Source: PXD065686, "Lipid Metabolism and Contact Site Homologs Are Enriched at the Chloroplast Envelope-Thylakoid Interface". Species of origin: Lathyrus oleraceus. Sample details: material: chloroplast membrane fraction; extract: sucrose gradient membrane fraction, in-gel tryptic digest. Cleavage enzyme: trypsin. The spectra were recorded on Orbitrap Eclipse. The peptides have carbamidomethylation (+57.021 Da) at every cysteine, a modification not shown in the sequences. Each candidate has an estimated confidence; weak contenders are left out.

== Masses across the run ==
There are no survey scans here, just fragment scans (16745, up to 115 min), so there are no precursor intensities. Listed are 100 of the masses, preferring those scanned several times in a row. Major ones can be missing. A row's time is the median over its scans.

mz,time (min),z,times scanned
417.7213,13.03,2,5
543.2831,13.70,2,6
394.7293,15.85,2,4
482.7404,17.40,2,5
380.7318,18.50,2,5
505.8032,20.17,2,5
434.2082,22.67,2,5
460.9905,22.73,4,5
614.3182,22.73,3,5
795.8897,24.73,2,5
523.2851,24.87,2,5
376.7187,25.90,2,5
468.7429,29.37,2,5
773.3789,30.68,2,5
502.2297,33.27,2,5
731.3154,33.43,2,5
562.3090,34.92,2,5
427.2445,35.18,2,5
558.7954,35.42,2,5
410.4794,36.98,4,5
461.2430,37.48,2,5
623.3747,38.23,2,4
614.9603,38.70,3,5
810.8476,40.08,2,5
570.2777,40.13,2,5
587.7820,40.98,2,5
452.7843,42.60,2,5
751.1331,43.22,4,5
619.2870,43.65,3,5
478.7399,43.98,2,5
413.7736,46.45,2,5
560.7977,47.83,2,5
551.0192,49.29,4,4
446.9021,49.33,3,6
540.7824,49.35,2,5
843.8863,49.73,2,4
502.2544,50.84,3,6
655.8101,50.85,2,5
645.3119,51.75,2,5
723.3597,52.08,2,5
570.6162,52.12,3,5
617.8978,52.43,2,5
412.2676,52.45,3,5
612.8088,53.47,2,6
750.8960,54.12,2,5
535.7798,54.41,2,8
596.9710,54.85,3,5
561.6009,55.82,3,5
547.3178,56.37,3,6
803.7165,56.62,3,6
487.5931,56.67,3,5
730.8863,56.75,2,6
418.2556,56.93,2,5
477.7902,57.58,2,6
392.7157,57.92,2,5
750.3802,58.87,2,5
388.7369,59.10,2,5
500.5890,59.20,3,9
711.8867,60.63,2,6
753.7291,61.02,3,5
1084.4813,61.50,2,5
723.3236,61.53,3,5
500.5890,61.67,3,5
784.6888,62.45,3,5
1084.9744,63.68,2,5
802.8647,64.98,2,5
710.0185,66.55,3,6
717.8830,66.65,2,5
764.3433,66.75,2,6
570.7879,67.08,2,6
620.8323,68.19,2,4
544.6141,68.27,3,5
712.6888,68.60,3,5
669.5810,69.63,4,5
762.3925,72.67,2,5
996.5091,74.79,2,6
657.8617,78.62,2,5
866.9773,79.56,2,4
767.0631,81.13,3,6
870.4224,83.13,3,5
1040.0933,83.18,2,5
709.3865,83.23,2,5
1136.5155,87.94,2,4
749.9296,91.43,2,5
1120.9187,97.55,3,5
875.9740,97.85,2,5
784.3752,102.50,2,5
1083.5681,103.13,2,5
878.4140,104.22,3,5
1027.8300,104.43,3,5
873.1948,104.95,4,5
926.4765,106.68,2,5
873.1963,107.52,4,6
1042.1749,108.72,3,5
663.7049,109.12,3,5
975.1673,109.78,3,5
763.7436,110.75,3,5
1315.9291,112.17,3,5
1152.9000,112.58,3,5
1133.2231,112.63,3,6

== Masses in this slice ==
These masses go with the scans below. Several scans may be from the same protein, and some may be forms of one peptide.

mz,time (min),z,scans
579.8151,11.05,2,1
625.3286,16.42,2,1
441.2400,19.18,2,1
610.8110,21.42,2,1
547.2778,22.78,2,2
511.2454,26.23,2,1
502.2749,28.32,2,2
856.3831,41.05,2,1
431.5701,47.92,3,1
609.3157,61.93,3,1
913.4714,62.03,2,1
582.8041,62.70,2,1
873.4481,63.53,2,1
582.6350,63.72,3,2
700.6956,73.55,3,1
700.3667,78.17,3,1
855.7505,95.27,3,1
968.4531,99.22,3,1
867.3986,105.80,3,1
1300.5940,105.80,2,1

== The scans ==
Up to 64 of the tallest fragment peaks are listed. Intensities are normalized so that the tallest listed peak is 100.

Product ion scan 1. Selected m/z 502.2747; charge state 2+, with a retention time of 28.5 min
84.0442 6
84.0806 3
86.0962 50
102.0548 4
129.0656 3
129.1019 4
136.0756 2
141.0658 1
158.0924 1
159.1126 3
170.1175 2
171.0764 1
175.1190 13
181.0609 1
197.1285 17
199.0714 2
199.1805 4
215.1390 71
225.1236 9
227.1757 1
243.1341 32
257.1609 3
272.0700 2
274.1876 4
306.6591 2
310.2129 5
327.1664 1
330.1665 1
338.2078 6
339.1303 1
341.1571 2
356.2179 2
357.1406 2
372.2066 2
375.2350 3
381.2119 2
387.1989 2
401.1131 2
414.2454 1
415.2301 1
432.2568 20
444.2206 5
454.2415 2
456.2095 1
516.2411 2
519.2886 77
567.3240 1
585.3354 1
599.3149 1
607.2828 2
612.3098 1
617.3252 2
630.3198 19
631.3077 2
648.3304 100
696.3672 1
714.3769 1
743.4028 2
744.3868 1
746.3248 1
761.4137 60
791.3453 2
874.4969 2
Possible peptides:
  ELIESGTVR	99%
Protein: Rhodanese-like domain-containing protein 10 (KIW84_076704, A0A9D4VZX6)
What each peak is:
| m/z | ion |
|---|---|
| 175.1190 | y1+ +R |
| 274.1876 | y2+ +V |
| 375.2350 | y3+ +T |
| 432.2568 | y4+ +G |
| 519.2886 | y5+ +S |
| 648.3304 | y6+ +E |
| 761.4137 | y7+ +I |
| 381.2119 | y7++ |
| 874.4969 | y8+ +L |
| 243.1341 | b2+ +EL |
| 356.2179 | b3+ +I |
| 158.0924 | y1-NH3+ |
| 257.1609 | y2-NH3+ |
| 414.2454 | y4-H2O+ |
| 415.2301 | y4-NH3+ |
| 630.3198 | y6-H2O+ |
| 631.3077 | y6-NH3+ |
| 743.4028 | y7-H2O+ |
| 744.3868 | y7-NH3+ |
| 372.2066 | y7-H2O++ |
| 225.1236 | b2-H2O+ |
| 338.2078 | b3-H2O+ |
| 102.0548 | a1+ |
| 215.1390 | a2+ |
| 199.1805 | int. LI-CO |
| 227.1757 | int. LI |
| 330.1665 | int. IES |
| 84.0442 | imm E-H2O |
| 86.0962 | imm L/I |
Likely interfering peptide: KVASSGSPWYGPDR, charge 3, m/z 502.92; its peaks: y3+ 387.1989, y4+ 444.2206, y5+ 607.2828, b7+ 617.3252, b8+ 714.3769

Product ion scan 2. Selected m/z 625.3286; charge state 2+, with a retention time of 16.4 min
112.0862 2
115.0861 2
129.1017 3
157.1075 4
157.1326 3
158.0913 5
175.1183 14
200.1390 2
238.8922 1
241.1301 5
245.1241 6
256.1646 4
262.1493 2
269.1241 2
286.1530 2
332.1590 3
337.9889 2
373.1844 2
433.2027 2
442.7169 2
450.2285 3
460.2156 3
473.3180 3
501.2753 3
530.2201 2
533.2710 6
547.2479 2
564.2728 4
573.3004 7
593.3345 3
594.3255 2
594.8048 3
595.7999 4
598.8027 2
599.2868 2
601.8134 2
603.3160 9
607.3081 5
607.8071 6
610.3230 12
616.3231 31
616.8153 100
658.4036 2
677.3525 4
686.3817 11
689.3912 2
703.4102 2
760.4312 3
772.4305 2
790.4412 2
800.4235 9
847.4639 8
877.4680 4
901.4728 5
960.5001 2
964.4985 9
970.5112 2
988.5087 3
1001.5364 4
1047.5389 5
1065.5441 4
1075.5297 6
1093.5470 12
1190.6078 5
Possible peptides:
  RESSILNTSSR	99%
Protein: PsbP domain-containing protein 1 (KIW84_030677, A0A9D5AUA0)
What each peak is:
| m/z | ion |
|---|---|
| 175.1183 | y1+ +R |
| 262.1493 | y2+ +S |
| 450.2285 | y4+ +TS |
| 564.2728 | y5+ +N |
| 677.3525 | y6+ +L |
| 790.4412 | y7+ +I |
| 877.4680 | y8+ +S |
| 964.4985 | y9+ +S |
| 1093.5470 | y10+ +E |
| 286.1530 | b2+ +RE |
| 373.1844 | b3+ +S |
| 460.2156 | b4+ +S |
| 573.3004 | b5+ +I |
| 686.3817 | b6+ +L |
| 800.4235 | b7+ +N |
| 901.4728 | b8+ +T |
| 988.5087 | b9+ +S |
| 1075.5297 | b10+ +S |
| 157.1075 | y1-H2O+ |
| 158.0913 | y1-NH3+ |
| 245.1241 | y2-NH3+ |
| 332.1590 | y3-NH3+ |
| 433.2027 | y4-NH3+ |
| 547.2479 | y5-NH3+ |
| 772.4305 | y7-H2O+ |
| 269.1241 | b2-NH3+ |
| 970.5112 | b9-H2O+ |
| 1047.5389 | a10+ |
| 616.3231 | parent-H2O++ |
| 616.8153 | parent-NH3++ |
| 112.0862 | imm R-NH3 |

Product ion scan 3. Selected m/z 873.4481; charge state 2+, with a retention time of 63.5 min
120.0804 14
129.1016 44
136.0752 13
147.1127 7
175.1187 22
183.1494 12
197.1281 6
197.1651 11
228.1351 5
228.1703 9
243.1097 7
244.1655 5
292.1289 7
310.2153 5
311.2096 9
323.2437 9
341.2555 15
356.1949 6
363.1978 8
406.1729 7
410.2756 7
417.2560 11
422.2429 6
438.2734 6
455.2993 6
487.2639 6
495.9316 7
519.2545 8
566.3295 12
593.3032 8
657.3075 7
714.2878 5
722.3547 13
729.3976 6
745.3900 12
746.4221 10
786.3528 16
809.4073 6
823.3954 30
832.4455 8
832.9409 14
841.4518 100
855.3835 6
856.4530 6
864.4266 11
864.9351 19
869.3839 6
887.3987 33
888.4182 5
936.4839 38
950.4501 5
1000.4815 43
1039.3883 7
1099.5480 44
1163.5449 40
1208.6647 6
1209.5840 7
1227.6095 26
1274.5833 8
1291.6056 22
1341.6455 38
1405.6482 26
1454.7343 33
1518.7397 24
Possible peptides:
  KVLNQYLTEFM(ox)STR	99%
Protein: PsbP domain-containing protein 1 (KIW84_030677, A0A9D5AUA0)
What each peak is:
| m/z | ion |
|---|---|
| 175.1187 | y1+ +R |
| 363.1978 | y3+ +ST |
| 657.3075 | y5+ +FM(ox) |
| 786.3528 | y6+ +E |
| 887.3987 | y7+ +T |
| 1000.4815 | y8+ +L |
| 1163.5449 | y9+ +Y |
| 1291.6056 | y10+ +Q |
| 1405.6482 | y11+ +N |
| 1518.7397 | y12+ +L |
| 809.4073 | y13++ +V |
| 228.1703 | b2+ +KV |
| 341.2555 | b3+ +L |
| 455.2993 | b4+ +N |
| 746.4221 | b6+ +QY |
| 593.3032 | y5-CH4SO+ |
| 722.3547 | y6-CH4SO+ |
| 823.3954 | y7-CH4SO+ |
| 869.3839 | y7-H2O+ |
| 936.4839 | y8-CH4SO+ |
| 1099.5480 | y9-CH4SO+ |
| 1227.6095 | y10-CH4SO+ |
| 1274.5833 | y10-NH3+ |
| 1341.6455 | y11-CH4SO+ |
| 1454.7343 | y12-CH4SO+ |
| 323.2437 | b3-H2O+ |
| 438.2734 | b4-NH3+ |
| 566.3295 | b5-NH3+ |
| 729.3976 | b6-NH3+ |
| 841.4518 | parent-CH4SO++ |
| 864.9351 | parent-NH3++ |
| 228.1351 | int. LN |
| 243.1097 | int. NQ |
| 292.1289 | int. QY |
| 356.1949 | int. LNQ |
| 406.1729 | int. NQY |
| 120.0804 | imm F |
| 136.0752 | imm Y |

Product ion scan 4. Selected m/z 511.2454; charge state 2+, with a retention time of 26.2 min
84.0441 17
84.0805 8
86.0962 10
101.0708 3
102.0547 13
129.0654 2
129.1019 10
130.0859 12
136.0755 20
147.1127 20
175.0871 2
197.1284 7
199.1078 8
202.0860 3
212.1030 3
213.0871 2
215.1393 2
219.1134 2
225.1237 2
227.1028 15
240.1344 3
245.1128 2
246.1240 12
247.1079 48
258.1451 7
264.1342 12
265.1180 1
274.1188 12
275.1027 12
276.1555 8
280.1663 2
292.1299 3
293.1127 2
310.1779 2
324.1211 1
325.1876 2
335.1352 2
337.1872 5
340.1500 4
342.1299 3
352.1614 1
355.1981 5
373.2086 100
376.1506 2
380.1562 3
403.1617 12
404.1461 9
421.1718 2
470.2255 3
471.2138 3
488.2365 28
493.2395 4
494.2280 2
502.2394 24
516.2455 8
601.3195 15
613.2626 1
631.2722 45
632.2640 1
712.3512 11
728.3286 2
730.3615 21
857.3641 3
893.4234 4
Possible peptides:
  QYEIDPEK	99%
Protein: Uncharacterized protein (KIW84_054628, A0A9D4WTL2)
What each peak is:
| m/z | ion |
|---|---|
| 147.1127 | y1+ +K |
| 276.1555 | y2+ +E |
| 373.2086 | y3+ +P |
| 488.2365 | y4+ +D |
| 601.3195 | y5+ +I |
| 730.3615 | y6+ +E |
| 893.4234 | y7+ +Y |
| 292.1299 | b2+ +QY |
| 421.1718 | b3+ +E |
| 129.1019 | y1-H2O+ |
| 130.0859 | y1-NH3+ |
| 258.1451 | y2-H2O+ |
| 355.1981 | y3-H2O+ |
| 470.2255 | y4-H2O+ |
| 471.2138 | y4-NH3+ |
| 712.3512 | y6-H2O+ |
| 274.1188 | b2-H2O+ |
| 275.1027 | b2-NH3+ |
| 403.1617 | b3-H2O+ |
| 404.1461 | b3-NH3+ |
| 516.2455 | b4-H2O+ |
| 631.2722 | b5-H2O+ |
| 728.3286 | b6-H2O+ |
| 857.3641 | b7-H2O+ |
| 101.0708 | a1+ |
| 264.1342 | a2+ |
| 502.2394 | parent-H2O++ |
| 199.1078 | int. PE-CO |
| 213.0871 | int. DP |
| 227.1028 | int. PE |
| 265.1180 | int. YE-CO |
| 293.1127 | int. YE |
| 324.1211 | int. DPE-H2O |
| 342.1299 | int. DPE |
| 84.0441 | imm E-H2O |
| 84.0805 | imm K-NH3 |
| 86.0962 | imm L/I |
| 102.0547 | imm E |
| 136.0755 | imm Y |

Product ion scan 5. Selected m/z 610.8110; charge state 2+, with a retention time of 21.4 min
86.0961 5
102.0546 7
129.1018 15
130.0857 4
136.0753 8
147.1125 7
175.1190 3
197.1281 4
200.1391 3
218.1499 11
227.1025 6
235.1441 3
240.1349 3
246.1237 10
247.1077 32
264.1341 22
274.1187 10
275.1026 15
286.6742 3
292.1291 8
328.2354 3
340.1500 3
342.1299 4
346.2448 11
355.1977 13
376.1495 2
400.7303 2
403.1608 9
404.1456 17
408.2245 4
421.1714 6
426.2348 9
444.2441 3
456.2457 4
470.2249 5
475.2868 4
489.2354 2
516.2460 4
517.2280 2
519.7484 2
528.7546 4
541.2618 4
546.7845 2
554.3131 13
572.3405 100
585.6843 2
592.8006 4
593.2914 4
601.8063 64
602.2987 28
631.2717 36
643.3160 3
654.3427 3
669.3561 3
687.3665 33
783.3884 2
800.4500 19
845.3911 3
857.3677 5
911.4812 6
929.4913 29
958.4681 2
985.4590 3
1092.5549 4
Relative to scan 4, this peptide measures about 199.13 Da heavier. Recurring here: that scan's b2+, b3+ and y1+. Moved by the same mass: that scan's y2+ to 475.2868 (y4+ here), y3+ to 572.3405 (y5+ here), y4+ to 687.3665 (y6+ here), y5+ to 800.4500 (y7+ here), y6+ to 929.4913 (y8+ here).
Possible peptides:
  QYEIDPEKAK	99%
Protein: Uncharacterized protein (KIW84_054628, A0A9D4WTL2)
What each peak is:
| m/z | ion |
|---|---|
| 147.1125 | y1+ +K |
| 218.1499 | y2+ +A |
| 346.2448 | y3+ +K |
| 475.2868 | y4+ +E |
| 572.3405 | y5+ +P |
| 286.6742 | y5++ |
| 687.3665 | y6+ +D |
| 800.4500 | y7+ +I |
| 400.7303 | y7++ |
| 929.4913 | y8+ +E |
| 1092.5549 | y9+ +Y |
| 546.7845 | y9++ |
| 292.1291 | b2+ +QY |
| 421.1714 | b3+ +E |
| 129.1018 | y1-H2O+ |
| 130.0857 | y1-NH3+ |
| 200.1391 | y2-H2O+ |
| 328.2354 | y3-H2O+ |
| 669.3561 | y6-H2O+ |
| 911.4812 | y8-H2O+ |
| 456.2457 | y8-H2O++ |
| 274.1187 | b2-H2O+ |
| 275.1026 | b2-NH3+ |
| 403.1608 | b3-H2O+ |
| 404.1456 | b3-NH3+ |
| 516.2460 | b4-H2O+ |
| 517.2280 | b4-NH3+ |
| 631.2717 | b5-H2O+ |
| 857.3677 | b7-H2O+ |
| 985.4590 | b8-H2O+ |
| 528.7546 | b9-H2O++ |
| 264.1341 | a2+ |
| 601.8063 | parent-H2O++ |
| 602.2987 | parent-NH3++ |
| 227.1025 | int. PE |
| 342.1299 | int. DPE |
| 355.1977 | int. PEK |
| 426.2348 | int. PEKA |
| 470.2249 | int. DPEK |
| 86.0961 | imm L/I |
| 102.0546 | imm E |
| 136.0753 | imm Y |

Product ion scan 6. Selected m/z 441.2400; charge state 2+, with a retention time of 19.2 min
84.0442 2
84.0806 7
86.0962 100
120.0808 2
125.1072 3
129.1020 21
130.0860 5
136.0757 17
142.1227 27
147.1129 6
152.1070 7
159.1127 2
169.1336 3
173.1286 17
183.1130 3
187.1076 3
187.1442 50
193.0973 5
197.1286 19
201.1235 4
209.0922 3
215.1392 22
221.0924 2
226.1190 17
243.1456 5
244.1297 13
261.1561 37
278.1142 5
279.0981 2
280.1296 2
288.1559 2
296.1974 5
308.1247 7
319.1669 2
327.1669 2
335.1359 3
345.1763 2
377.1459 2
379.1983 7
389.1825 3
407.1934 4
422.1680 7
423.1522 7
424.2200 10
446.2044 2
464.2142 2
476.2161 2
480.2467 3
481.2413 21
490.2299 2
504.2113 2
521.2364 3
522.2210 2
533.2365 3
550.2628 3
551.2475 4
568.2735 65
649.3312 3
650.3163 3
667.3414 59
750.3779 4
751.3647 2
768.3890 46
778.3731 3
Possible peptides:
  ITVSGYNK	99%
Protein: Large ribosomal subunit protein uL6c (KIW84_012907, A0A9D5GXB0)
What each peak is:
| m/z | ion |
|---|---|
| 147.1129 | y1+ +K |
| 261.1561 | y2+ +N |
| 424.2200 | y3+ +Y |
| 481.2413 | y4+ +G |
| 568.2735 | y5+ +S |
| 667.3414 | y6+ +V |
| 768.3890 | y7+ +T |
| 215.1392 | b2+ +IT |
| 129.1020 | y1-H2O+ |
| 130.0860 | y1-NH3+ |
| 243.1456 | y2-H2O+ |
| 244.1297 | y2-NH3+ |
| 407.1934 | y3-NH3+ |
| 464.2142 | y4-NH3+ |
| 550.2628 | y5-H2O+ |
| 551.2475 | y5-NH3+ |
| 649.3312 | y6-H2O+ |
| 650.3163 | y6-NH3+ |
| 750.3779 | y7-H2O+ |
| 751.3647 | y7-NH3+ |
| 197.1286 | b2-H2O+ |
| 296.1974 | b3-H2O+ |
| 187.1442 | a2+ |
| 159.1127 | int. VS-CO |
| 173.1286 | int. TV-CO |
| 183.1130 | int. TV-H2O |
| 187.1076 | int. VS |
| 193.0973 | int. GY-CO |
| 201.1235 | int. TV |
| 221.0924 | int. GY |
| 278.1142 | int. YN |
| 288.1559 | int. TVS |
| 308.1247 | int. SGY |
| 335.1359 | int. GYN |
| 345.1763 | int. TVSG |
| 422.1680 | int. SGYN |
| 84.0806 | imm K-NH3 |
| 86.0962 | imm L/I |
| 136.0757 | imm Y |

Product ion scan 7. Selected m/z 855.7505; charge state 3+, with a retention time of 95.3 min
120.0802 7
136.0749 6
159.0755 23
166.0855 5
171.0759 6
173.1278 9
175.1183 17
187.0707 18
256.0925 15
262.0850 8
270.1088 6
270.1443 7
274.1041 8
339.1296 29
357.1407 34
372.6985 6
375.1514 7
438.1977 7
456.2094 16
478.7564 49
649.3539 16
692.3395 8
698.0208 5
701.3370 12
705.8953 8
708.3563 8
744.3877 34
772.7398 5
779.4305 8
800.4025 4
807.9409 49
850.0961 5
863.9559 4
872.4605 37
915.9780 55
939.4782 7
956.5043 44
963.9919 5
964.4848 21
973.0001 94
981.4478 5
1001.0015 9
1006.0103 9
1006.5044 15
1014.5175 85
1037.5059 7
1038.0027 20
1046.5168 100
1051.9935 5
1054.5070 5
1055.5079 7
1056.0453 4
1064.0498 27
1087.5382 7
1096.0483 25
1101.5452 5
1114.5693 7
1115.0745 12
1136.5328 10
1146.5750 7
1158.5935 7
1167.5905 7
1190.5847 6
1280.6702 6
Possible peptides:
  DASTVM(ox)NSEGFILLDVRPNWER	99%
Protein: Rhodanese-like domain-containing protein 10 (KIW84_076704, A0A9D4VZX6)
What each peak is:
| m/z | ion |
|---|---|
| 175.1183 | y1+ +R |
| 701.3370 | y5+ |
| 956.5043 | y7+ +VR |
| 478.7564 | y7++ |
| 649.3539 | y10++ +LLD |
| 705.8953 | y11++ +I |
| 779.4305 | y12++ +F |
| 807.9409 | y13++ +G |
| 872.4605 | y14++ +E |
| 915.9780 | y15++ +S |
| 973.0001 | y16++ +N |
| 1046.5168 | y17++ +M(ox) |
| 1096.0483 | y18++ +V |
| 1146.5750 | y19++ +T |
| 187.0707 | b2+ +DA |
| 274.1041 | b3+ +S |
| 375.1514 | b4+ +T |
| 939.4782 | y7-NH3+ |
| 1054.5070 | y8-NH3+ |
| 1167.5905 | y9-NH3+ |
| 1280.6702 | y10-NH3+ |
| 863.9559 | y14-NH3++ |
| 963.9919 | y16-H2O++ |
| 964.4848 | y16-NH3++ |
| 1014.5175 | y17-CH4SO++ |
| 1037.5059 | y17-H2O++ |
| 1038.0027 | y17-NH3++ |
| 1064.0498 | y18-CH4SO++ |
| 1087.5382 | y18-NH3++ |
| 1114.5693 | y19-CH4SO++ |
| 256.0925 | b3-H2O+ |
| 357.1407 | b4-H2O+ |
| 456.2094 | b5-H2O+ |
| 159.0755 | a2+ |
| 262.0850 | int. M(ox)N |
| 120.0802 | imm F |
| 1115.0745 | y19-CH4SO++ iso1 |

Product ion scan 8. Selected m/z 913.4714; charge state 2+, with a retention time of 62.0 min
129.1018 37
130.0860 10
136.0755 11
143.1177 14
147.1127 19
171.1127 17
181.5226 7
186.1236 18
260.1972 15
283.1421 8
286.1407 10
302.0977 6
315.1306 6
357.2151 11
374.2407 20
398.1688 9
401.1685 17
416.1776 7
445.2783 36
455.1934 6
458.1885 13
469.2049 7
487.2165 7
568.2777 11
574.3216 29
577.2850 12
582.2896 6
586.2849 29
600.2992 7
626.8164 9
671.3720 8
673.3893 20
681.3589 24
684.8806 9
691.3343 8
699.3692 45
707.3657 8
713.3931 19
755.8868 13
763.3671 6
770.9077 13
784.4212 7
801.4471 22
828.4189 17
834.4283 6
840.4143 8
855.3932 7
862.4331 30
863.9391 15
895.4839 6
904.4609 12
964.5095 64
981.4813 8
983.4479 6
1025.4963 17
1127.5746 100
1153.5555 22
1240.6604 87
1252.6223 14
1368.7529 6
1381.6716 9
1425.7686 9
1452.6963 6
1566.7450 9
Possible peptides:
  VADDGKLYYQVEANIK	99%
Protein: PsbP domain-containing protein 1 (KIW84_030677, A0A9D5AUA0)
What each peak is:
| m/z | ion |
|---|---|
| 147.1127 | y1+ +K |
| 260.1972 | y2+ +I |
| 374.2407 | y3+ +N |
| 445.2783 | y4+ +A |
| 574.3216 | y5+ +E |
| 673.3893 | y6+ +V |
| 801.4471 | y7+ +Q |
| 964.5095 | y8+ +Y |
| 1127.5746 | y9+ +Y |
| 1240.6604 | y10+ +L |
| 1368.7529 | y11+ +K |
| 684.8806 | y11++ |
| 1425.7686 | y12+ +G |
| 713.3931 | y12++ |
| 770.9077 | y13++ +D |
| 828.4189 | y14++ +D |
| 863.9391 | y15++ +A |
| 171.1127 | b2+ +VA |
| 286.1407 | b3+ +D |
| 401.1685 | b4+ +D |
| 458.1885 | b5+ +G |
| 586.2849 | b6+ +K |
| 699.3692 | b7+ +L |
| 862.4331 | b8+ +Y |
| 1025.4963 | b9+ +Y |
| 1153.5555 | b10+ +Q |
| 577.2850 | b10++ |
| 1252.6223 | b11+ +V |
| 626.8164 | b11++ |
| 1381.6716 | b12+ +E |
| 691.3343 | b12++ |
| 1452.6963 | b13+ +A |
| 1566.7450 | b14+ +N |
| 840.4143 | b15++ +I |
| 129.1018 | y1-H2O+ |
| 130.0860 | y1-NH3+ |
| 357.2151 | y3-NH3+ |
| 784.4212 | y7-NH3+ |
| 568.2777 | b6-H2O+ |
| 681.3589 | b7-H2O+ |
| 143.1177 | a2+ |
| 671.3720 | a7+ |
| 904.4609 | parent-H2O++ |
| 186.1236 | int. GK |
| 302.0977 | int. ADD |
| 315.1306 | int. EAN |
| 416.1776 | int. DDGK |
| 455.1934 | int. YYQ |
| 136.0755 | imm Y |

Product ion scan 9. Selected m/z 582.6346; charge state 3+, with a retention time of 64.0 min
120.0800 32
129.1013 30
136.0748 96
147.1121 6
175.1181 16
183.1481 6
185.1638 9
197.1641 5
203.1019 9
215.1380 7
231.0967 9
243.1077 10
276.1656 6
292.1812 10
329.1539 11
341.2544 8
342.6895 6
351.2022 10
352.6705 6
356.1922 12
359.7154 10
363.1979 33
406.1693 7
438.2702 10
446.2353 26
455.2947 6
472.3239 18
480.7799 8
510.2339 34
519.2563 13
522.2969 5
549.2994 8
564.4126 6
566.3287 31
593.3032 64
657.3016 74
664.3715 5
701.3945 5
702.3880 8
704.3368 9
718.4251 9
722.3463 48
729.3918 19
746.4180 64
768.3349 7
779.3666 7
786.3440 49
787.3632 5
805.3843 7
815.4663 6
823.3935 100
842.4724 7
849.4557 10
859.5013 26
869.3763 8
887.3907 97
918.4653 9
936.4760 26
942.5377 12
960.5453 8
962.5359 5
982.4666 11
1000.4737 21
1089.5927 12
The same neutral mass as scan 3, at another charge and at about the same time. Shared peaks include scan 3's b4+, b6+, y1+, y3+, y5+, y6+, y7+ and y8+.
Possible peptides:
  KVLNQYLTEFM(ox)STR	99%
Protein: PsbP domain-containing protein 1 (KIW84_030677, A0A9D5AUA0)
What each peak is:
| m/z | ion |
|---|---|
| 175.1181 | y1+ +R |
| 276.1656 | y2+ +T |
| 363.1979 | y3+ +S |
| 510.2339 | y4+ +M(ox) |
| 657.3016 | y5+ +F |
| 329.1539 | y5++ |
| 786.3440 | y6+ +E |
| 887.3907 | y7+ +T |
| 1000.4737 | y8+ +L |
| 341.2544 | b3+ +KVL |
| 455.2947 | b4+ +N |
| 292.1812 | b5++ +Q |
| 746.4180 | b6+ +Y |
| 859.5013 | b7+ +L |
| 960.5453 | b8+ +T |
| 480.7799 | b8++ |
| 1089.5927 | b9+ +E |
| 446.2353 | y4-CH4SO+ |
| 593.3032 | y5-CH4SO+ |
| 722.3463 | y6-CH4SO+ |
| 768.3349 | y6-H2O+ |
| 823.3935 | y7-CH4SO+ |
| 869.3763 | y7-H2O+ |
| 936.4760 | y8-CH4SO+ |
| 982.4666 | y8-H2O+ |
| 438.2702 | b4-NH3+ |
| 566.3287 | b5-NH3+ |
| 729.3918 | b6-NH3+ |
| 842.4724 | b7-NH3+ |
| 942.5377 | b8-H2O+ |
| 718.4251 | a6+ |
| 203.1019 | int. TE-CO |
| 215.1380 | int. LT |
| 231.0967 | int. TE |
| 243.1077 | int. NQ |
| 356.1922 | int. LNQ |
| 406.1693 | int. NQY |
| 519.2563 | int. LNQY |
| 120.0800 | imm F |
| 136.0748 | imm Y |

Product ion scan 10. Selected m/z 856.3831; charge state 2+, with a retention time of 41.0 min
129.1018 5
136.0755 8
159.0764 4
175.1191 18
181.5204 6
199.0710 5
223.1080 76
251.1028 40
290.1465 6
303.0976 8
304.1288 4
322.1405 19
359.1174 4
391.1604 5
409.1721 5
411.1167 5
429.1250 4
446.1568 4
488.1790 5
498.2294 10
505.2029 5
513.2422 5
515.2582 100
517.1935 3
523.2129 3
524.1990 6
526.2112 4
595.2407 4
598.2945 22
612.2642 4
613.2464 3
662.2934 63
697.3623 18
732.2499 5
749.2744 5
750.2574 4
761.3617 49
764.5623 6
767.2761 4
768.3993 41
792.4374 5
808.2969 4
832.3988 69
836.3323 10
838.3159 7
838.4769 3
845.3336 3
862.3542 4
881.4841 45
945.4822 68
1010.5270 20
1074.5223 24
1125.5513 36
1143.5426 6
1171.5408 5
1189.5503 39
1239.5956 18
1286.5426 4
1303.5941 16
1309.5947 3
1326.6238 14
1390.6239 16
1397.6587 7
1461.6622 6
Possible peptides:
  SYASNN(deam)ELAVM(ox)PQDR	99%
Protein: PsbP domain-containing protein 1 (KIW84_030677, A0A9D5AUA0)
What each peak is:
| m/z | ion |
|---|---|
| 175.1191 | y1+ +R |
| 290.1465 | y2+ +D |
| 515.2582 | y4+ +PQ |
| 662.2934 | y5+ +M(ox) |
| 761.3617 | y6+ +V |
| 832.3988 | y7+ +A |
| 945.4822 | y8+ +L |
| 1074.5223 | y9+ +E |
| 1189.5503 | y10+ +N(deam) |
| 1303.5941 | y11+ +N |
| 1390.6239 | y12+ +S |
| 1461.6622 | y13+ +A |
| 251.1028 | b2+ +SY |
| 322.1405 | b3+ +A |
| 409.1721 | b4+ +S |
| 523.2129 | b5+ +N |
| 498.2294 | y4-NH3+ |
| 598.2945 | y5-CH4SO+ |
| 697.3623 | y6-CH4SO+ |
| 768.3993 | y7-CH4SO+ |
| 881.4841 | y8-CH4SO+ |
| 1010.5270 | y9-CH4SO+ |
| 1125.5513 | y10-CH4SO+ |
| 1171.5408 | y10-H2O+ |
| 1239.5956 | y11-CH4SO+ |
| 1326.6238 | y12-CH4SO+ |
| 1397.6587 | y13-CH4SO+ |
| 304.1288 | b3-H2O+ |
| 391.1604 | b4-H2O+ |
| 505.2029 | b5-H2O+ |
| 749.2744 | b7-H2O+ |
| 750.2574 | b7-NH3+ |
| 862.3542 | b8-H2O+ |
| 223.1080 | a2+ |
| 159.0764 | int. AS |
| 359.1174 | int. NN(deam)E |
| 488.1790 | int. M(ox)PQD |
| 136.0755 | imm Y |

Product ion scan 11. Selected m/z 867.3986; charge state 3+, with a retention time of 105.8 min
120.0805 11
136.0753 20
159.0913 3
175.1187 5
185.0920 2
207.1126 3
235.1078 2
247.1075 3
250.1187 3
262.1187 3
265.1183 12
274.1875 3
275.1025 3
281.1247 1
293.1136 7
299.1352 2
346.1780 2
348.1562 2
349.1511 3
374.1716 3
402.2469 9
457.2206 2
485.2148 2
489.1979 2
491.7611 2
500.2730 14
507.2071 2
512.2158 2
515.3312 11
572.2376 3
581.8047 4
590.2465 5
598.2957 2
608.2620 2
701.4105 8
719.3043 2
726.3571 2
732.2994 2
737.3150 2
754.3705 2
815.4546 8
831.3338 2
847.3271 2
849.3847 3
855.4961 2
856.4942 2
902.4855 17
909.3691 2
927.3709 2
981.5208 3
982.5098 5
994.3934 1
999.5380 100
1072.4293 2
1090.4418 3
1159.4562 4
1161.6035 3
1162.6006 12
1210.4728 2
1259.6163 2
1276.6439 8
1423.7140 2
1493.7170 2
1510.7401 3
Possible peptides:
  EYVDTFDGYSFNYPSNWIQVR	99%
Protein: PsbP domain-containing protein 1 (KIW84_030677, A0A9D5AUA0)
What each peak is:
| m/z | ion |
|---|---|
| 175.1187 | y1+ +R |
| 274.1875 | y2+ +V |
| 402.2469 | y3+ +Q |
| 515.3312 | y4+ +I |
| 701.4105 | y5+ +W |
| 815.4546 | y6+ +N |
| 902.4855 | y7+ +S |
| 999.5380 | y8+ +P |
| 500.2730 | y8++ |
| 1162.6006 | y9+ +Y |
| 581.8047 | y9++ |
| 1276.6439 | y10+ +N |
| 1423.7140 | y11+ +F |
| 1510.7401 | y12+ +S |
| 293.1136 | b2+ +EY |
| 507.2071 | b4+ +VD |
| 608.2620 | b5+ +T |
| 927.3709 | b8+ +FDG |
| 1090.4418 | b9+ +Y |
| 981.5208 | y8-H2O+ |
| 982.5098 | y8-NH3+ |
| 491.7611 | y8-NH3++ |
| 1259.6163 | y10-NH3+ |
| 1493.7170 | y12-NH3+ |
| 275.1025 | b2-H2O+ |
| 374.1716 | b3-H2O+ |
| 489.1979 | b4-H2O+ |
| 590.2465 | b5-H2O+ |
| 737.3150 | b6-H2O+ |
| 909.3691 | b8-H2O+ |
| 1072.4293 | b9-H2O+ |
| 1159.4562 | b10-H2O+ |
| 265.1183 | a2+ |
| 185.0920 | int. PS |
| 207.1126 | int. SF-CO |
| 235.1078 | int. SF |
| 262.1187 | int. FN |
| 281.1247 | int. PSN-H2O |
| 299.1352 | int. PSN |
| 348.1562 | int. YPS |
| 349.1511 | int. SFN |
| 485.2148 | int. PSNW |
| 512.2158 | int. YSFN |
| 598.2957 | int. PSNWI |
| 726.3571 | int. PSNWIQ |
| 120.0805 | imm F |
| 136.0753 | imm Y |
| 159.0913 | imm W |

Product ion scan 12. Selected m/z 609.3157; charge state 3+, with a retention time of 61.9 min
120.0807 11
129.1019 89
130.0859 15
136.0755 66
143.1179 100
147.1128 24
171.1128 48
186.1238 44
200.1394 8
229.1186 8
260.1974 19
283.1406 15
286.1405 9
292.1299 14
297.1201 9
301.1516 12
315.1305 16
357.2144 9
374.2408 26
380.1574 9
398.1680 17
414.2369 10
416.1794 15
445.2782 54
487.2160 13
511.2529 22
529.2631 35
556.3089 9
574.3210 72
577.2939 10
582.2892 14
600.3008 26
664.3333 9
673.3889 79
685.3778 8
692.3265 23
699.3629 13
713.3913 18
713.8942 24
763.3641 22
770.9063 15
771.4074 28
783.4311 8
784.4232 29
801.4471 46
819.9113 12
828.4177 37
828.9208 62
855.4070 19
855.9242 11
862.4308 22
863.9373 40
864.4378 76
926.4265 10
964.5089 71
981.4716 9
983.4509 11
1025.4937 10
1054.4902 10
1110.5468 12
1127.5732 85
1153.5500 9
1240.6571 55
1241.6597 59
Same neutral mass as scan 8, at another charge and at about the same time. Shared peaks include that scan's y7+, y8+, y9+, y10+, y12++, y13++, y14++ and y15++.
Possible peptides:
  VADDGKLYYQVEANIK	99%
Protein: PsbP domain-containing protein 1 (KIW84_030677, A0A9D5AUA0)
What each peak is:
| m/z | ion |
|---|---|
| 147.1128 | y1+ +K |
| 260.1974 | y2+ +I |
| 374.2408 | y3+ +N |
| 445.2782 | y4+ +A |
| 574.3210 | y5+ +E |
| 673.3889 | y6+ +V |
| 801.4471 | y7+ +Q |
| 964.5089 | y8+ +Y |
| 1127.5732 | y9+ +Y |
| 1240.6571 | y10+ +L |
| 713.3913 | y12++ +GK |
| 770.9063 | y13++ +D |
| 828.4177 | y14++ +D |
| 863.9373 | y15++ +A |
| 171.1128 | b2+ +VA |
| 286.1405 | b3+ +D |
| 699.3629 | b7+ |
| 862.4308 | b8+ +Y |
| 1025.4937 | b9+ +Y |
| 1153.5500 | b10+ +Q |
| 129.1019 | y1-H2O+ |
| 130.0859 | y1-NH3+ |
| 357.2144 | y3-NH3+ |
| 556.3089 | y5-H2O+ |
| 783.4311 | y7-H2O+ |
| 784.4232 | y7-NH3+ |
| 1110.5468 | y9-NH3+ |
| 819.9113 | y14-NH3++ |
| 143.1179 | a2+ |
| 186.1238 | int. GK |
| 229.1186 | int. VE |
| 292.1299 | int. YQ |
| 297.1201 | int. EAN-H2O |
| 301.1516 | int. DGK |
| 315.1305 | int. EAN |
| 414.2369 | int. DGKL |
| 416.1794 | int. DDGK |
| 136.0755 | imm Y |
| 713.8942 | y12++ iso1 |
| 771.4074 | y13++ iso1 |
| 828.9208 | y14++ iso1 |
| 864.4378 | y15++ iso1 |
| 1241.6597 | y10+ iso1 |

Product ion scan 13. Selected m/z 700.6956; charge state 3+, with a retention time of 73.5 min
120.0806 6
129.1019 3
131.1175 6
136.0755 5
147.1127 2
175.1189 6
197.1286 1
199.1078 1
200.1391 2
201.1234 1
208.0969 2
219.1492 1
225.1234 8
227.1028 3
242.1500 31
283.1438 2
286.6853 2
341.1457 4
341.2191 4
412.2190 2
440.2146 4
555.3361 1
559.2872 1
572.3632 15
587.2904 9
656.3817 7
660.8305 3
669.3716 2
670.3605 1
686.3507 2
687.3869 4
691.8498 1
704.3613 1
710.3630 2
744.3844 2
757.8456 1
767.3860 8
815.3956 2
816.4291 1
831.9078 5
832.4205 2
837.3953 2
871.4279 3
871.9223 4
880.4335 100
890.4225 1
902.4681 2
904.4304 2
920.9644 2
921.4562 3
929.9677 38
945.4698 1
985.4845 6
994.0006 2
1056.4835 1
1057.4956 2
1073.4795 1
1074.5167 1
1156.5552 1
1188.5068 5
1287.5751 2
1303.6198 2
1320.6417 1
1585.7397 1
Possible peptides:
  LQVPENVFVEEEN(deam)QLRR	99%
Protein: PsbP domain-containing protein 1 (KIW84_030677, A0A9D5AUA0)
What each peak is:
| m/z | ion |
|---|---|
| 175.1189 | y1+ +R |
| 572.3632 | y4+ +QLR |
| 286.6853 | y4++ |
| 687.3869 | y5+ +N(deam) |
| 816.4291 | y6+ +E |
| 945.4698 | y7+ +E |
| 1074.5167 | y8+ +E |
| 587.2904 | y9++ +V |
| 1320.6417 | y10+ +F |
| 660.8305 | y10++ |
| 710.3630 | y11++ +V |
| 767.3860 | y12++ +N |
| 831.9078 | y13++ +E |
| 880.4335 | y14++ +P |
| 929.9677 | y15++ +V |
| 994.0006 | y16++ +Q |
| 242.1500 | b2+ +LQ |
| 341.2191 | b3+ +V |
| 555.3361 | y4-NH3+ |
| 670.3605 | y5-NH3+ |
| 1057.4956 | y8-NH3+ |
| 1156.5552 | y9-NH3+ |
| 1303.6198 | y10-NH3+ |
| 871.4279 | y14-H2O++ |
| 871.9223 | y14-NH3++ |
| 920.9644 | y15-H2O++ |
| 921.4562 | y15-NH3++ |
| 985.4845 | y16-NH3++ |
| 225.1234 | b2-NH3+ |
| 197.1286 | int. VP |
| 199.1078 | int. PE-CO |
| 227.1028 | int. PE |
| 341.1457 | int. PEN |
| 440.2146 | int. VPEN |
| 686.3507 | int. PENVFV |
| 120.0806 | imm F |

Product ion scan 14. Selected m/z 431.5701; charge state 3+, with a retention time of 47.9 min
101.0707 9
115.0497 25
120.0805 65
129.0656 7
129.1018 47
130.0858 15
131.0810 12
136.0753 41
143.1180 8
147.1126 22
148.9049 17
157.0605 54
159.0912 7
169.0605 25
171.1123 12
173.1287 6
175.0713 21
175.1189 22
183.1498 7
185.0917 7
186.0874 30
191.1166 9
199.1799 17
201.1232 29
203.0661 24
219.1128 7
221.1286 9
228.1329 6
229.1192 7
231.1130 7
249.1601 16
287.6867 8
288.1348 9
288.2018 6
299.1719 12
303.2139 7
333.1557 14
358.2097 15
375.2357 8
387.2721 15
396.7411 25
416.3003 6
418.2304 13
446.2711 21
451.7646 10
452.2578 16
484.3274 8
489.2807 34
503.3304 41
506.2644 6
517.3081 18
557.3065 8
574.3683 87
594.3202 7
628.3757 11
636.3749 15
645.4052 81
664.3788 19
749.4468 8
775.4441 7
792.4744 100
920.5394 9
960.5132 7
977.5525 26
Possible peptides:
  SDIGQFAASIRK	99%
Protein: Large ribosomal subunit protein uL6c (KIW84_012907, A0A9D5GXB0)
What each peak is:
| m/z | ion |
|---|---|
| 147.1126 | y1+ +K |
| 303.2139 | y2+ +R |
| 416.3003 | y3+ +I |
| 503.3304 | y4+ +S |
| 574.3683 | y5+ +A |
| 287.6867 | y5++ |
| 645.4052 | y6+ +A |
| 792.4744 | y7+ +F |
| 396.7411 | y7++ |
| 920.5394 | y8+ +Q |
| 977.5525 | y9+ +G |
| 489.2807 | y9++ |
| 203.0661 | b2+ +SD |
| 129.1018 | y1-H2O+ |
| 130.0858 | y1-NH3+ |
| 628.3757 | y6-NH3+ |
| 775.4441 | y7-NH3+ |
| 451.7646 | y8-H2O++ |
| 452.2578 | y8-NH3++ |
| 175.0713 | a2+ |
| 143.1180 | int. IG-CO |
| 171.1123 | int. IG |
| 173.1287 | int. SI-CO |
| 186.0874 | int. GQ |
| 191.1166 | int. FA-CO |
| 201.1232 | int. SI |
| 219.1128 | int. FA |
| 229.1192 | int. DI |
| 299.1719 | int. IGQ |
| 333.1557 | int. GQF |
| 101.0707 | imm Q |
| 120.0805 | imm F |

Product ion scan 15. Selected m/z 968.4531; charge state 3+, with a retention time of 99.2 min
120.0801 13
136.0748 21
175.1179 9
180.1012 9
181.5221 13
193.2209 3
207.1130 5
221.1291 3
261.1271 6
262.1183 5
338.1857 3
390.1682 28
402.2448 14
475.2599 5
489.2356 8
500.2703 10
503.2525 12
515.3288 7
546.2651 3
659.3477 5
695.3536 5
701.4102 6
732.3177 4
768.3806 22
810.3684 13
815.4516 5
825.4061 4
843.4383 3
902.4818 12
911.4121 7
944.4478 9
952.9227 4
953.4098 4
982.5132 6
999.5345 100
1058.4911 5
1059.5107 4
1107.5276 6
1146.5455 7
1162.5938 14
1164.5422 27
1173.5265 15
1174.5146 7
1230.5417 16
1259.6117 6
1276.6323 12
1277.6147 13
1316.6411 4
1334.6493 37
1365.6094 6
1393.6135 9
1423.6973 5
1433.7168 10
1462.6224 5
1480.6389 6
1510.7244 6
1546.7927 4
Compared with scan 11, the neutral mass is about 303.16 Da heavier. Recurring here: scan 11's y6+, y7+, y8+, y8++, y9+, y10+, y11+ and y12+. Shifted by that mass: that scan's b4+ to 810.3684 (b6+ here), b5+ to 911.4121 (b7+ here), b8+ to 1230.5417 (b10+ here), b9+ to 1393.6135 (b11+ here).
Possible peptides:
  FREYVDTFDGYSFNYPSNWIQVR	99%
Protein: PsbP domain-containing protein 1 (KIW84_030677, A0A9D5AUA0)
What each peak is:
| m/z | ion |
|---|---|
| 175.1179 | y1+ +R |
| 402.2448 | y3+ +QV |
| 515.3288 | y4+ +I |
| 701.4102 | y5+ +W |
| 815.4516 | y6+ +N |
| 902.4818 | y7+ +S |
| 999.5345 | y8+ +P |
| 500.2703 | y8++ |
| 1162.5938 | y9+ +Y |
| 1276.6323 | y10+ +N |
| 1423.6973 | y11+ +F |
| 1510.7244 | y12+ +S |
| 695.3536 | b5+ |
| 810.3684 | b6+ +D |
| 911.4121 | b7+ +T |
| 1058.4911 | b8+ +F |
| 1173.5265 | b9+ +D |
| 1230.5417 | b10+ +G |
| 1393.6135 | b11+ +Y |
| 1480.6389 | b12+ +S |
| 952.9227 | b15++ +FNY |
| 982.5132 | y8-NH3+ |
| 1259.6117 | y10-NH3+ |
| 1462.6224 | b12-H2O+ |
| 732.3177 | b12-NH3++ |
| 1365.6094 | a11+ |
| 262.1183 | int. FN |
| 120.0801 | imm F |
| 136.0748 | imm Y |

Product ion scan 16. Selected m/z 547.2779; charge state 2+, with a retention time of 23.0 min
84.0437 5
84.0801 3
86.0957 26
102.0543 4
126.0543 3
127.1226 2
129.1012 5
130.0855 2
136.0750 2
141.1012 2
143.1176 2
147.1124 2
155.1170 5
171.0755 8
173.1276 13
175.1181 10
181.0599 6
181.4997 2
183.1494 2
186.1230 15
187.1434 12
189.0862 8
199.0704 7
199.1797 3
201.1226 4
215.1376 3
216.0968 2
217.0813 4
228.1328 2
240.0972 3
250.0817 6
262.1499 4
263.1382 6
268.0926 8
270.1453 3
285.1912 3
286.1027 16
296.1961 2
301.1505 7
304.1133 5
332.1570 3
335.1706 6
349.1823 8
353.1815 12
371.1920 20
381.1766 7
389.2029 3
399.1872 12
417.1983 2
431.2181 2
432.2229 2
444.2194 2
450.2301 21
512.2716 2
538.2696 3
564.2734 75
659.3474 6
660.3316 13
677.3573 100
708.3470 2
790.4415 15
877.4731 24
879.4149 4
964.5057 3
Compared with scan 2, this peptide measures about 156.10 Da lighter. Recurring here: that scan's y1+, y2+, y4+, y5+, y6+, y7+, y8+ and y9+. Moved by the same mass: scan 2's b3+ to 217.0813 (b2+ here), b4+ to 304.1133 (b3+ here), b5+ to 417.1983 (b4+ here).
Possible peptides:
  ESSILNTSSR	99%
Protein: PsbP domain-containing protein 1 (KIW84_030677, A0A9D5AUA0)
What each peak is:
| m/z | ion |
|---|---|
| 175.1181 | y1+ +R |
| 262.1499 | y2+ +S |
| 349.1823 | y3+ +S |
| 450.2301 | y4+ +T |
| 564.2734 | y5+ +N |
| 677.3573 | y6+ +L |
| 790.4415 | y7+ +I |
| 877.4731 | y8+ +S |
| 964.5057 | y9+ +S |
| 217.0813 | b2+ +ES |
| 304.1133 | b3+ +S |
| 417.1983 | b4+ +I |
| 332.1570 | y3-NH3+ |
| 432.2229 | y4-H2O+ |
| 659.3474 | y6-H2O+ |
| 660.3316 | y6-NH3+ |
| 199.0704 | b2-H2O+ |
| 286.1027 | b3-H2O+ |
| 399.1872 | b4-H2O+ |
| 512.2716 | b5-H2O+ |
| 102.0543 | a1+ |
| 189.0862 | a2+ |
| 389.2029 | a4+ |
| 538.2696 | parent-H2O++ |
| 173.1276 | int. SI-CO |
| 201.1226 | int. SI |
| 216.0968 | int. NT |
| 228.1328 | int. LN |
| 84.0437 | imm E-H2O |
| 86.0957 | imm L/I |

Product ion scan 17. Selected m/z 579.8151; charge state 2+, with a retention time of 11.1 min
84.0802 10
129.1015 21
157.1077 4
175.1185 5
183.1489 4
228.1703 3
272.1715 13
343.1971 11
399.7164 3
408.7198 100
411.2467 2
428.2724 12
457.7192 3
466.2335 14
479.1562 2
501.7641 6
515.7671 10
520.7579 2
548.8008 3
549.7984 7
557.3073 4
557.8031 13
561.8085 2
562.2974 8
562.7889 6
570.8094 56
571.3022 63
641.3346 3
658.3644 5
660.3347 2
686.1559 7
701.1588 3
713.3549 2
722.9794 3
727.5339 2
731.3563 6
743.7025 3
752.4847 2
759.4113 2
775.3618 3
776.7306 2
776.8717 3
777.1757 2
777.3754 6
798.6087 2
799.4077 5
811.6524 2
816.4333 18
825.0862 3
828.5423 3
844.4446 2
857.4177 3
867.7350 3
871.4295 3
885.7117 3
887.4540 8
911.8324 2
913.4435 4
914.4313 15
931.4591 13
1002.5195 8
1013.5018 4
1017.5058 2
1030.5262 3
Possible peptides:
  KVDGTTERPR	99%
Protein: Large ribosomal subunit protein uL18c (KIW84_010377, A0A9D5BBD9)
What each peak is:
| m/z | ion |
|---|---|
| 175.1185 | y1+ +R |
| 272.1715 | y2+ +P |
| 428.2724 | y3+ +R |
| 658.3644 | y5+ +TE |
| 759.4113 | y6+ +T |
| 816.4333 | y7+ +G |
| 408.7198 | y7++ |
| 931.4591 | y8+ +D |
| 466.2335 | y8++ |
| 1030.5262 | y9+ +V |
| 515.7671 | y9++ |
| 228.1703 | b2+ +KV |
| 343.1971 | b3+ +D |
| 731.3563 | b7+ |
| 887.4540 | b8+ +R |
| 157.1077 | y1-H2O+ |
| 411.2467 | y3-NH3+ |
| 641.3346 | y5-NH3+ |
| 799.4077 | y7-NH3+ |
| 399.7164 | y7-H2O++ |
| 913.4435 | y8-H2O+ |
| 914.4313 | y8-NH3+ |
| 457.7192 | y8-NH3++ |
| 1013.5018 | y9-NH3+ |
| 570.8094 | parent-H2O++ |
| 571.3022 | parent-NH3++ |
| 84.0802 | imm K-NH3 |

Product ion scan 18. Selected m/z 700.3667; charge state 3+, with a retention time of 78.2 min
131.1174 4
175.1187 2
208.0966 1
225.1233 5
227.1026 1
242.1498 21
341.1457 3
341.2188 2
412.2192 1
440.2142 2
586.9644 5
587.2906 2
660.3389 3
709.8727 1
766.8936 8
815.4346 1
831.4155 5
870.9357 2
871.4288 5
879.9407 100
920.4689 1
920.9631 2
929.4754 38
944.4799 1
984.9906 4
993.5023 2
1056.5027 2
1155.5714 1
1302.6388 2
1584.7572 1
Relative to scan 13, the neutral mass is about 0.99 Da lighter. The peaks in common include that scan's b2+, b3+ and y1+. Moved by the same mass, divided by the ion's charge: scan 13's y10++ to 660.3389, y11++ to 709.8727, y12++ to 766.8936, y13++ to 831.4155, y14++ to 879.9407.
Possible peptides:
  LQVPENVFVEEENQLRR	99%
Protein: PsbP domain-containing protein 1 (KIW84_030677, A0A9D5AUA0)
What each peak is:
| m/z | ion |
|---|---|
| 175.1187 | y1+ +R |
| 660.3389 | y10++ |
| 709.8727 | y11++ +V |
| 766.8936 | y12++ +N |
| 831.4155 | y13++ +E |
| 879.9407 | y14++ +P |
| 586.9644 | y14+++ |
| 929.4754 | y15++ +V |
| 993.5023 | y16++ +Q |
| 242.1498 | b2+ +LQ |
| 341.2188 | b3+ +V |
| 1056.5027 | y8-NH3+ |
| 1155.5714 | y9-NH3+ |
| 1302.6388 | y10-NH3+ |
| 870.9357 | y14-H2O++ |
| 871.4288 | y14-NH3++ |
| 920.4689 | y15-H2O++ |
| 920.9631 | y15-NH3++ |
| 984.9906 | y16-NH3++ |
| 225.1233 | b2-NH3+ |
| 227.1026 | int. PE |
| 341.1457 | int. PEN |
| 440.2142 | int. VPEN |

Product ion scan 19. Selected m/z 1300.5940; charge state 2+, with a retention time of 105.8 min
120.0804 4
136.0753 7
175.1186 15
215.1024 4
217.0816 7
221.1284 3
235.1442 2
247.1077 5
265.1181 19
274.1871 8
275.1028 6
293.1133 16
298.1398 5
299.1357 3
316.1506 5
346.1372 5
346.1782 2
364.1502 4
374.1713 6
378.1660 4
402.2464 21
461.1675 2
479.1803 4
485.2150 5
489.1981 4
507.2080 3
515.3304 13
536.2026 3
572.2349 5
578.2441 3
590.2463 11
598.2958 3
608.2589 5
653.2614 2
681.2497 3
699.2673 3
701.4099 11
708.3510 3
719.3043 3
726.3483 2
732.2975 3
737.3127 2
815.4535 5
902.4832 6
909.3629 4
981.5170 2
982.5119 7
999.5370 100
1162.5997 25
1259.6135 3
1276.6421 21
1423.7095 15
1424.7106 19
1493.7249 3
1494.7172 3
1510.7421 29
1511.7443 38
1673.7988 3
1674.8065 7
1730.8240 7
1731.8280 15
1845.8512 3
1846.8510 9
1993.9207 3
The same neutral mass as scan 11, in a different charge state and at about the same time. Shared peaks include that scan's y5+, y6+, y7+, y8+, y9+, y10+, y11+ and y12+.
Possible peptides:
  EYVDTFDGYSFNYPSNWIQVR	99%
Protein: PsbP domain-containing protein 1 (KIW84_030677, A0A9D5AUA0)
What each peak is:
| m/z | ion |
|---|---|
| 175.1186 | y1+ +R |
| 274.1871 | y2+ +V |
| 402.2464 | y3+ +Q |
| 515.3304 | y4+ +I |
| 701.4099 | y5+ +W |
| 815.4535 | y6+ +N |
| 902.4832 | y7+ +S |
| 999.5370 | y8+ +P |
| 1162.5997 | y9+ +Y |
| 1276.6421 | y10+ +N |
| 1423.7095 | y11+ +F |
| 1510.7421 | y12+ +S |
| 1673.7988 | y13+ +Y |
| 1730.8240 | y14+ +G |
| 1845.8512 | y15+ +D |
| 293.1133 | b2+ +EY |
| 507.2080 | b4+ +VD |
| 608.2589 | b5+ +T |
| 981.5170 | y8-H2O+ |
| 982.5119 | y8-NH3+ |
| 1259.6135 | y10-NH3+ |
| 1493.7249 | y12-NH3+ |
| 275.1028 | b2-H2O+ |
| 374.1713 | b3-H2O+ |
| 489.1981 | b4-H2O+ |
| 590.2463 | b5-H2O+ |
| 737.3127 | b6-H2O+ |
| 909.3629 | b8-H2O+ |
| 265.1181 | a2+ |
| 215.1024 | int. VD |
| 217.0816 | int. DT |
| 298.1398 | int. VDT-H2O |
| 299.1357 | int. PSN |
| 316.1506 | int. VDT |
| 346.1372 | int. DTF-H2O |
| 364.1502 | int. DTF |
| 378.1660 | int. YVD |
| 479.1803 | int. DTFD |
| 485.2150 | int. PSNW |
| 598.2958 | int. PSNWI |
| 120.0804 | imm F |
| 136.0753 | imm Y |
| 1424.7106 | y11+ iso1 |
| 1494.7172 | y12-NH3+ iso1 |
| 1511.7443 | y12+ iso1 |
| 1731.8280 | y14+ iso1 |

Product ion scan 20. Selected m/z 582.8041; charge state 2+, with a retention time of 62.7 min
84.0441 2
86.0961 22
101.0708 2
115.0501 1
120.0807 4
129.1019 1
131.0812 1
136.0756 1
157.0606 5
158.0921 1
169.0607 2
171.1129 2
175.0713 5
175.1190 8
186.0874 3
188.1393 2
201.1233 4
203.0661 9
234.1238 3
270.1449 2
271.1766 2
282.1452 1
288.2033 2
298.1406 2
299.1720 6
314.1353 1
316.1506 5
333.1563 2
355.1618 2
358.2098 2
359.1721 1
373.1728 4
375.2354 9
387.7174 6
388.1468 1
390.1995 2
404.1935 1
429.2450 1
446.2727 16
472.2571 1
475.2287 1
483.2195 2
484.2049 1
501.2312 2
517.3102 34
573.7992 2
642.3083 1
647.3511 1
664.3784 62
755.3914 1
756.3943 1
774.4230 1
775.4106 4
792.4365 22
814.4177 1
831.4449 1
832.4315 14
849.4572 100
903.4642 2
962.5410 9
Compared with scan 14, the neutral mass is about 128.09 Da lighter. The peaks in common include scan 14's b2+. Moved by the same mass: scan 14's y2+ to 175.1190 (y1+ here), y3+ to 288.2033 (y2+ here), y4+ to 375.2354 (y3+ here), y5+ to 446.2727 (y4+ here), y6+ to 517.3102 (y5+ here).
Possible peptides:
  SDIGQFAASIR	99%
Protein: Large ribosomal subunit protein uL6c (KIW84_012907, A0A9D5GXB0)
What each peak is:
| m/z | ion |
|---|---|
| 175.1190 | y1+ +R |
| 288.2033 | y2+ +I |
| 375.2354 | y3+ +S |
| 446.2727 | y4+ +A |
| 517.3102 | y5+ +A |
| 664.3784 | y6+ +F |
| 792.4365 | y7+ +Q |
| 849.4572 | y8+ +G |
| 962.5410 | y9+ +I |
| 203.0661 | b2+ +SD |
| 316.1506 | b3+ +I |
| 373.1728 | b4+ +G |
| 501.2312 | b5+ +Q |
| 158.0921 | y1-NH3+ |
| 271.1766 | y2-NH3+ |
| 358.2098 | y3-NH3+ |
| 429.2450 | y4-NH3+ |
| 647.3511 | y6-NH3+ |
| 774.4230 | y7-H2O+ |
| 775.4106 | y7-NH3+ |
| 387.7174 | y7-H2O++ |
| 831.4449 | y8-H2O+ |
| 832.4315 | y8-NH3+ |
| 298.1406 | b3-H2O+ |
| 355.1618 | b4-H2O+ |
| 483.2195 | b5-H2O+ |
| 484.2049 | b5-NH3+ |
| 175.0713 | a2+ |
| 573.7992 | parent-H2O++ |
| 171.1129 | int. IG |
| 186.0874 | int. GQ |
| 201.1233 | int. SI |
| 299.1720 | int. IGQ |
| 333.1563 | int. GQF |
| 404.1935 | int. GQFA |
| 84.0441 | imm Q-NH3 |
| 86.0961 | imm L/I |
| 101.0708 | imm Q |
| 120.0807 | imm F |

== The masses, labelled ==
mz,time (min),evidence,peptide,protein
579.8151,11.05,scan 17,KVDGTTERPR,Large ribosomal subunit protein uL18c (A0A9D5BBD9)
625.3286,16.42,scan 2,RESSILNTSSR,PsbP domain-containing protein 1 (A0A9D5AUA0)
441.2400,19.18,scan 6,ITVSGYNK,Large ribosomal subunit protein uL6c (A0A9D5GXB0)
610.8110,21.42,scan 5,QYEIDPEKAK,Uncharacterized protein (A0A9D4WTL2)
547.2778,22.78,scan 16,ESSILNTSSR,PsbP domain-containing protein 1 (A0A9D5AUA0)
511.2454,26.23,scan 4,QYEIDPEK,Uncharacterized protein (A0A9D4WTL2)
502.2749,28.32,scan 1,ELIESGTVR,Rhodanese-like domain-containing protein 10 (A0A9D4VZX6)
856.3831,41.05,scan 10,SYASNN(deam)ELAVM(ox)PQDR,PsbP domain-containing protein 1 (A0A9D5AUA0)
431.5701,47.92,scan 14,SDIGQFAASIRK,Large ribosomal subunit protein uL6c (A0A9D5GXB0)
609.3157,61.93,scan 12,VADDGKLYYQVEANIK,PsbP domain-containing protein 1 (A0A9D5AUA0)
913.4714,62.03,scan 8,VADDGKLYYQVEANIK,PsbP domain-containing protein 1 (A0A9D5AUA0)
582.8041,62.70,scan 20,SDIGQFAASIR,Large ribosomal subunit protein uL6c (A0A9D5GXB0)
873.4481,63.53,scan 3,KVLNQYLTEFM(ox)STR,PsbP domain-containing protein 1 (A0A9D5AUA0)
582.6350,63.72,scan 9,KVLNQYLTEFM(ox)STR,PsbP domain-containing protein 1 (A0A9D5AUA0)
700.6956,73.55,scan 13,LQVPENVFVEEEN(deam)QLRR,PsbP domain-containing protein 1 (A0A9D5AUA0)
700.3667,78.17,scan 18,LQVPENVFVEEENQLRR,PsbP domain-containing protein 1 (A0A9D5AUA0)
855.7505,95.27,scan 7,DASTVM(ox)NSEGFILLDVRPNWER,Rhodanese-like domain-containing protein 10 (A0A9D4VZX6)
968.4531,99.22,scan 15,FREYVDTFDGYSFNYPSNWIQVR,PsbP domain-containing protein 1 (A0A9D5AUA0)
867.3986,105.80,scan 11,EYVDTFDGYSFNYPSNWIQVR,PsbP domain-containing protein 1 (A0A9D5AUA0)
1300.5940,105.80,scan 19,EYVDTFDGYSFNYPSNWIQVR,PsbP domain-containing protein 1 (A0A9D5AUA0)

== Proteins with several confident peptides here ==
- Scans 1 and 7: 2 peptides of Rhodanese-like domain-containing protein 10 (KIW84_076704, A0A9D4VZX6). These scans cover residues 46-54 and 60-81 of its 219 residues.
- Scans 2, 3, 8, 9, 10, 11, 12, 13, 15, 16, 18 and 19: 8 peptides of PsbP domain-containing protein 1 (KIW84_030677, A0A9D5AUA0). These scans cover residues 70-92, 137-150, 155-196 and 222-238 of its 250 residues.
- Scans 4 and 5: 2 peptides of Uncharacterized protein (KIW84_054628, A0A9D4WTL2). These scans cover residues 51-60 of its 139 residues.
- Scans 6, 14 and 20: 3 peptides of Large ribosomal subunit protein uL6c (KIW84_012907, A0A9D5GXB0). These scans cover residues 198-217 of its 247 residues.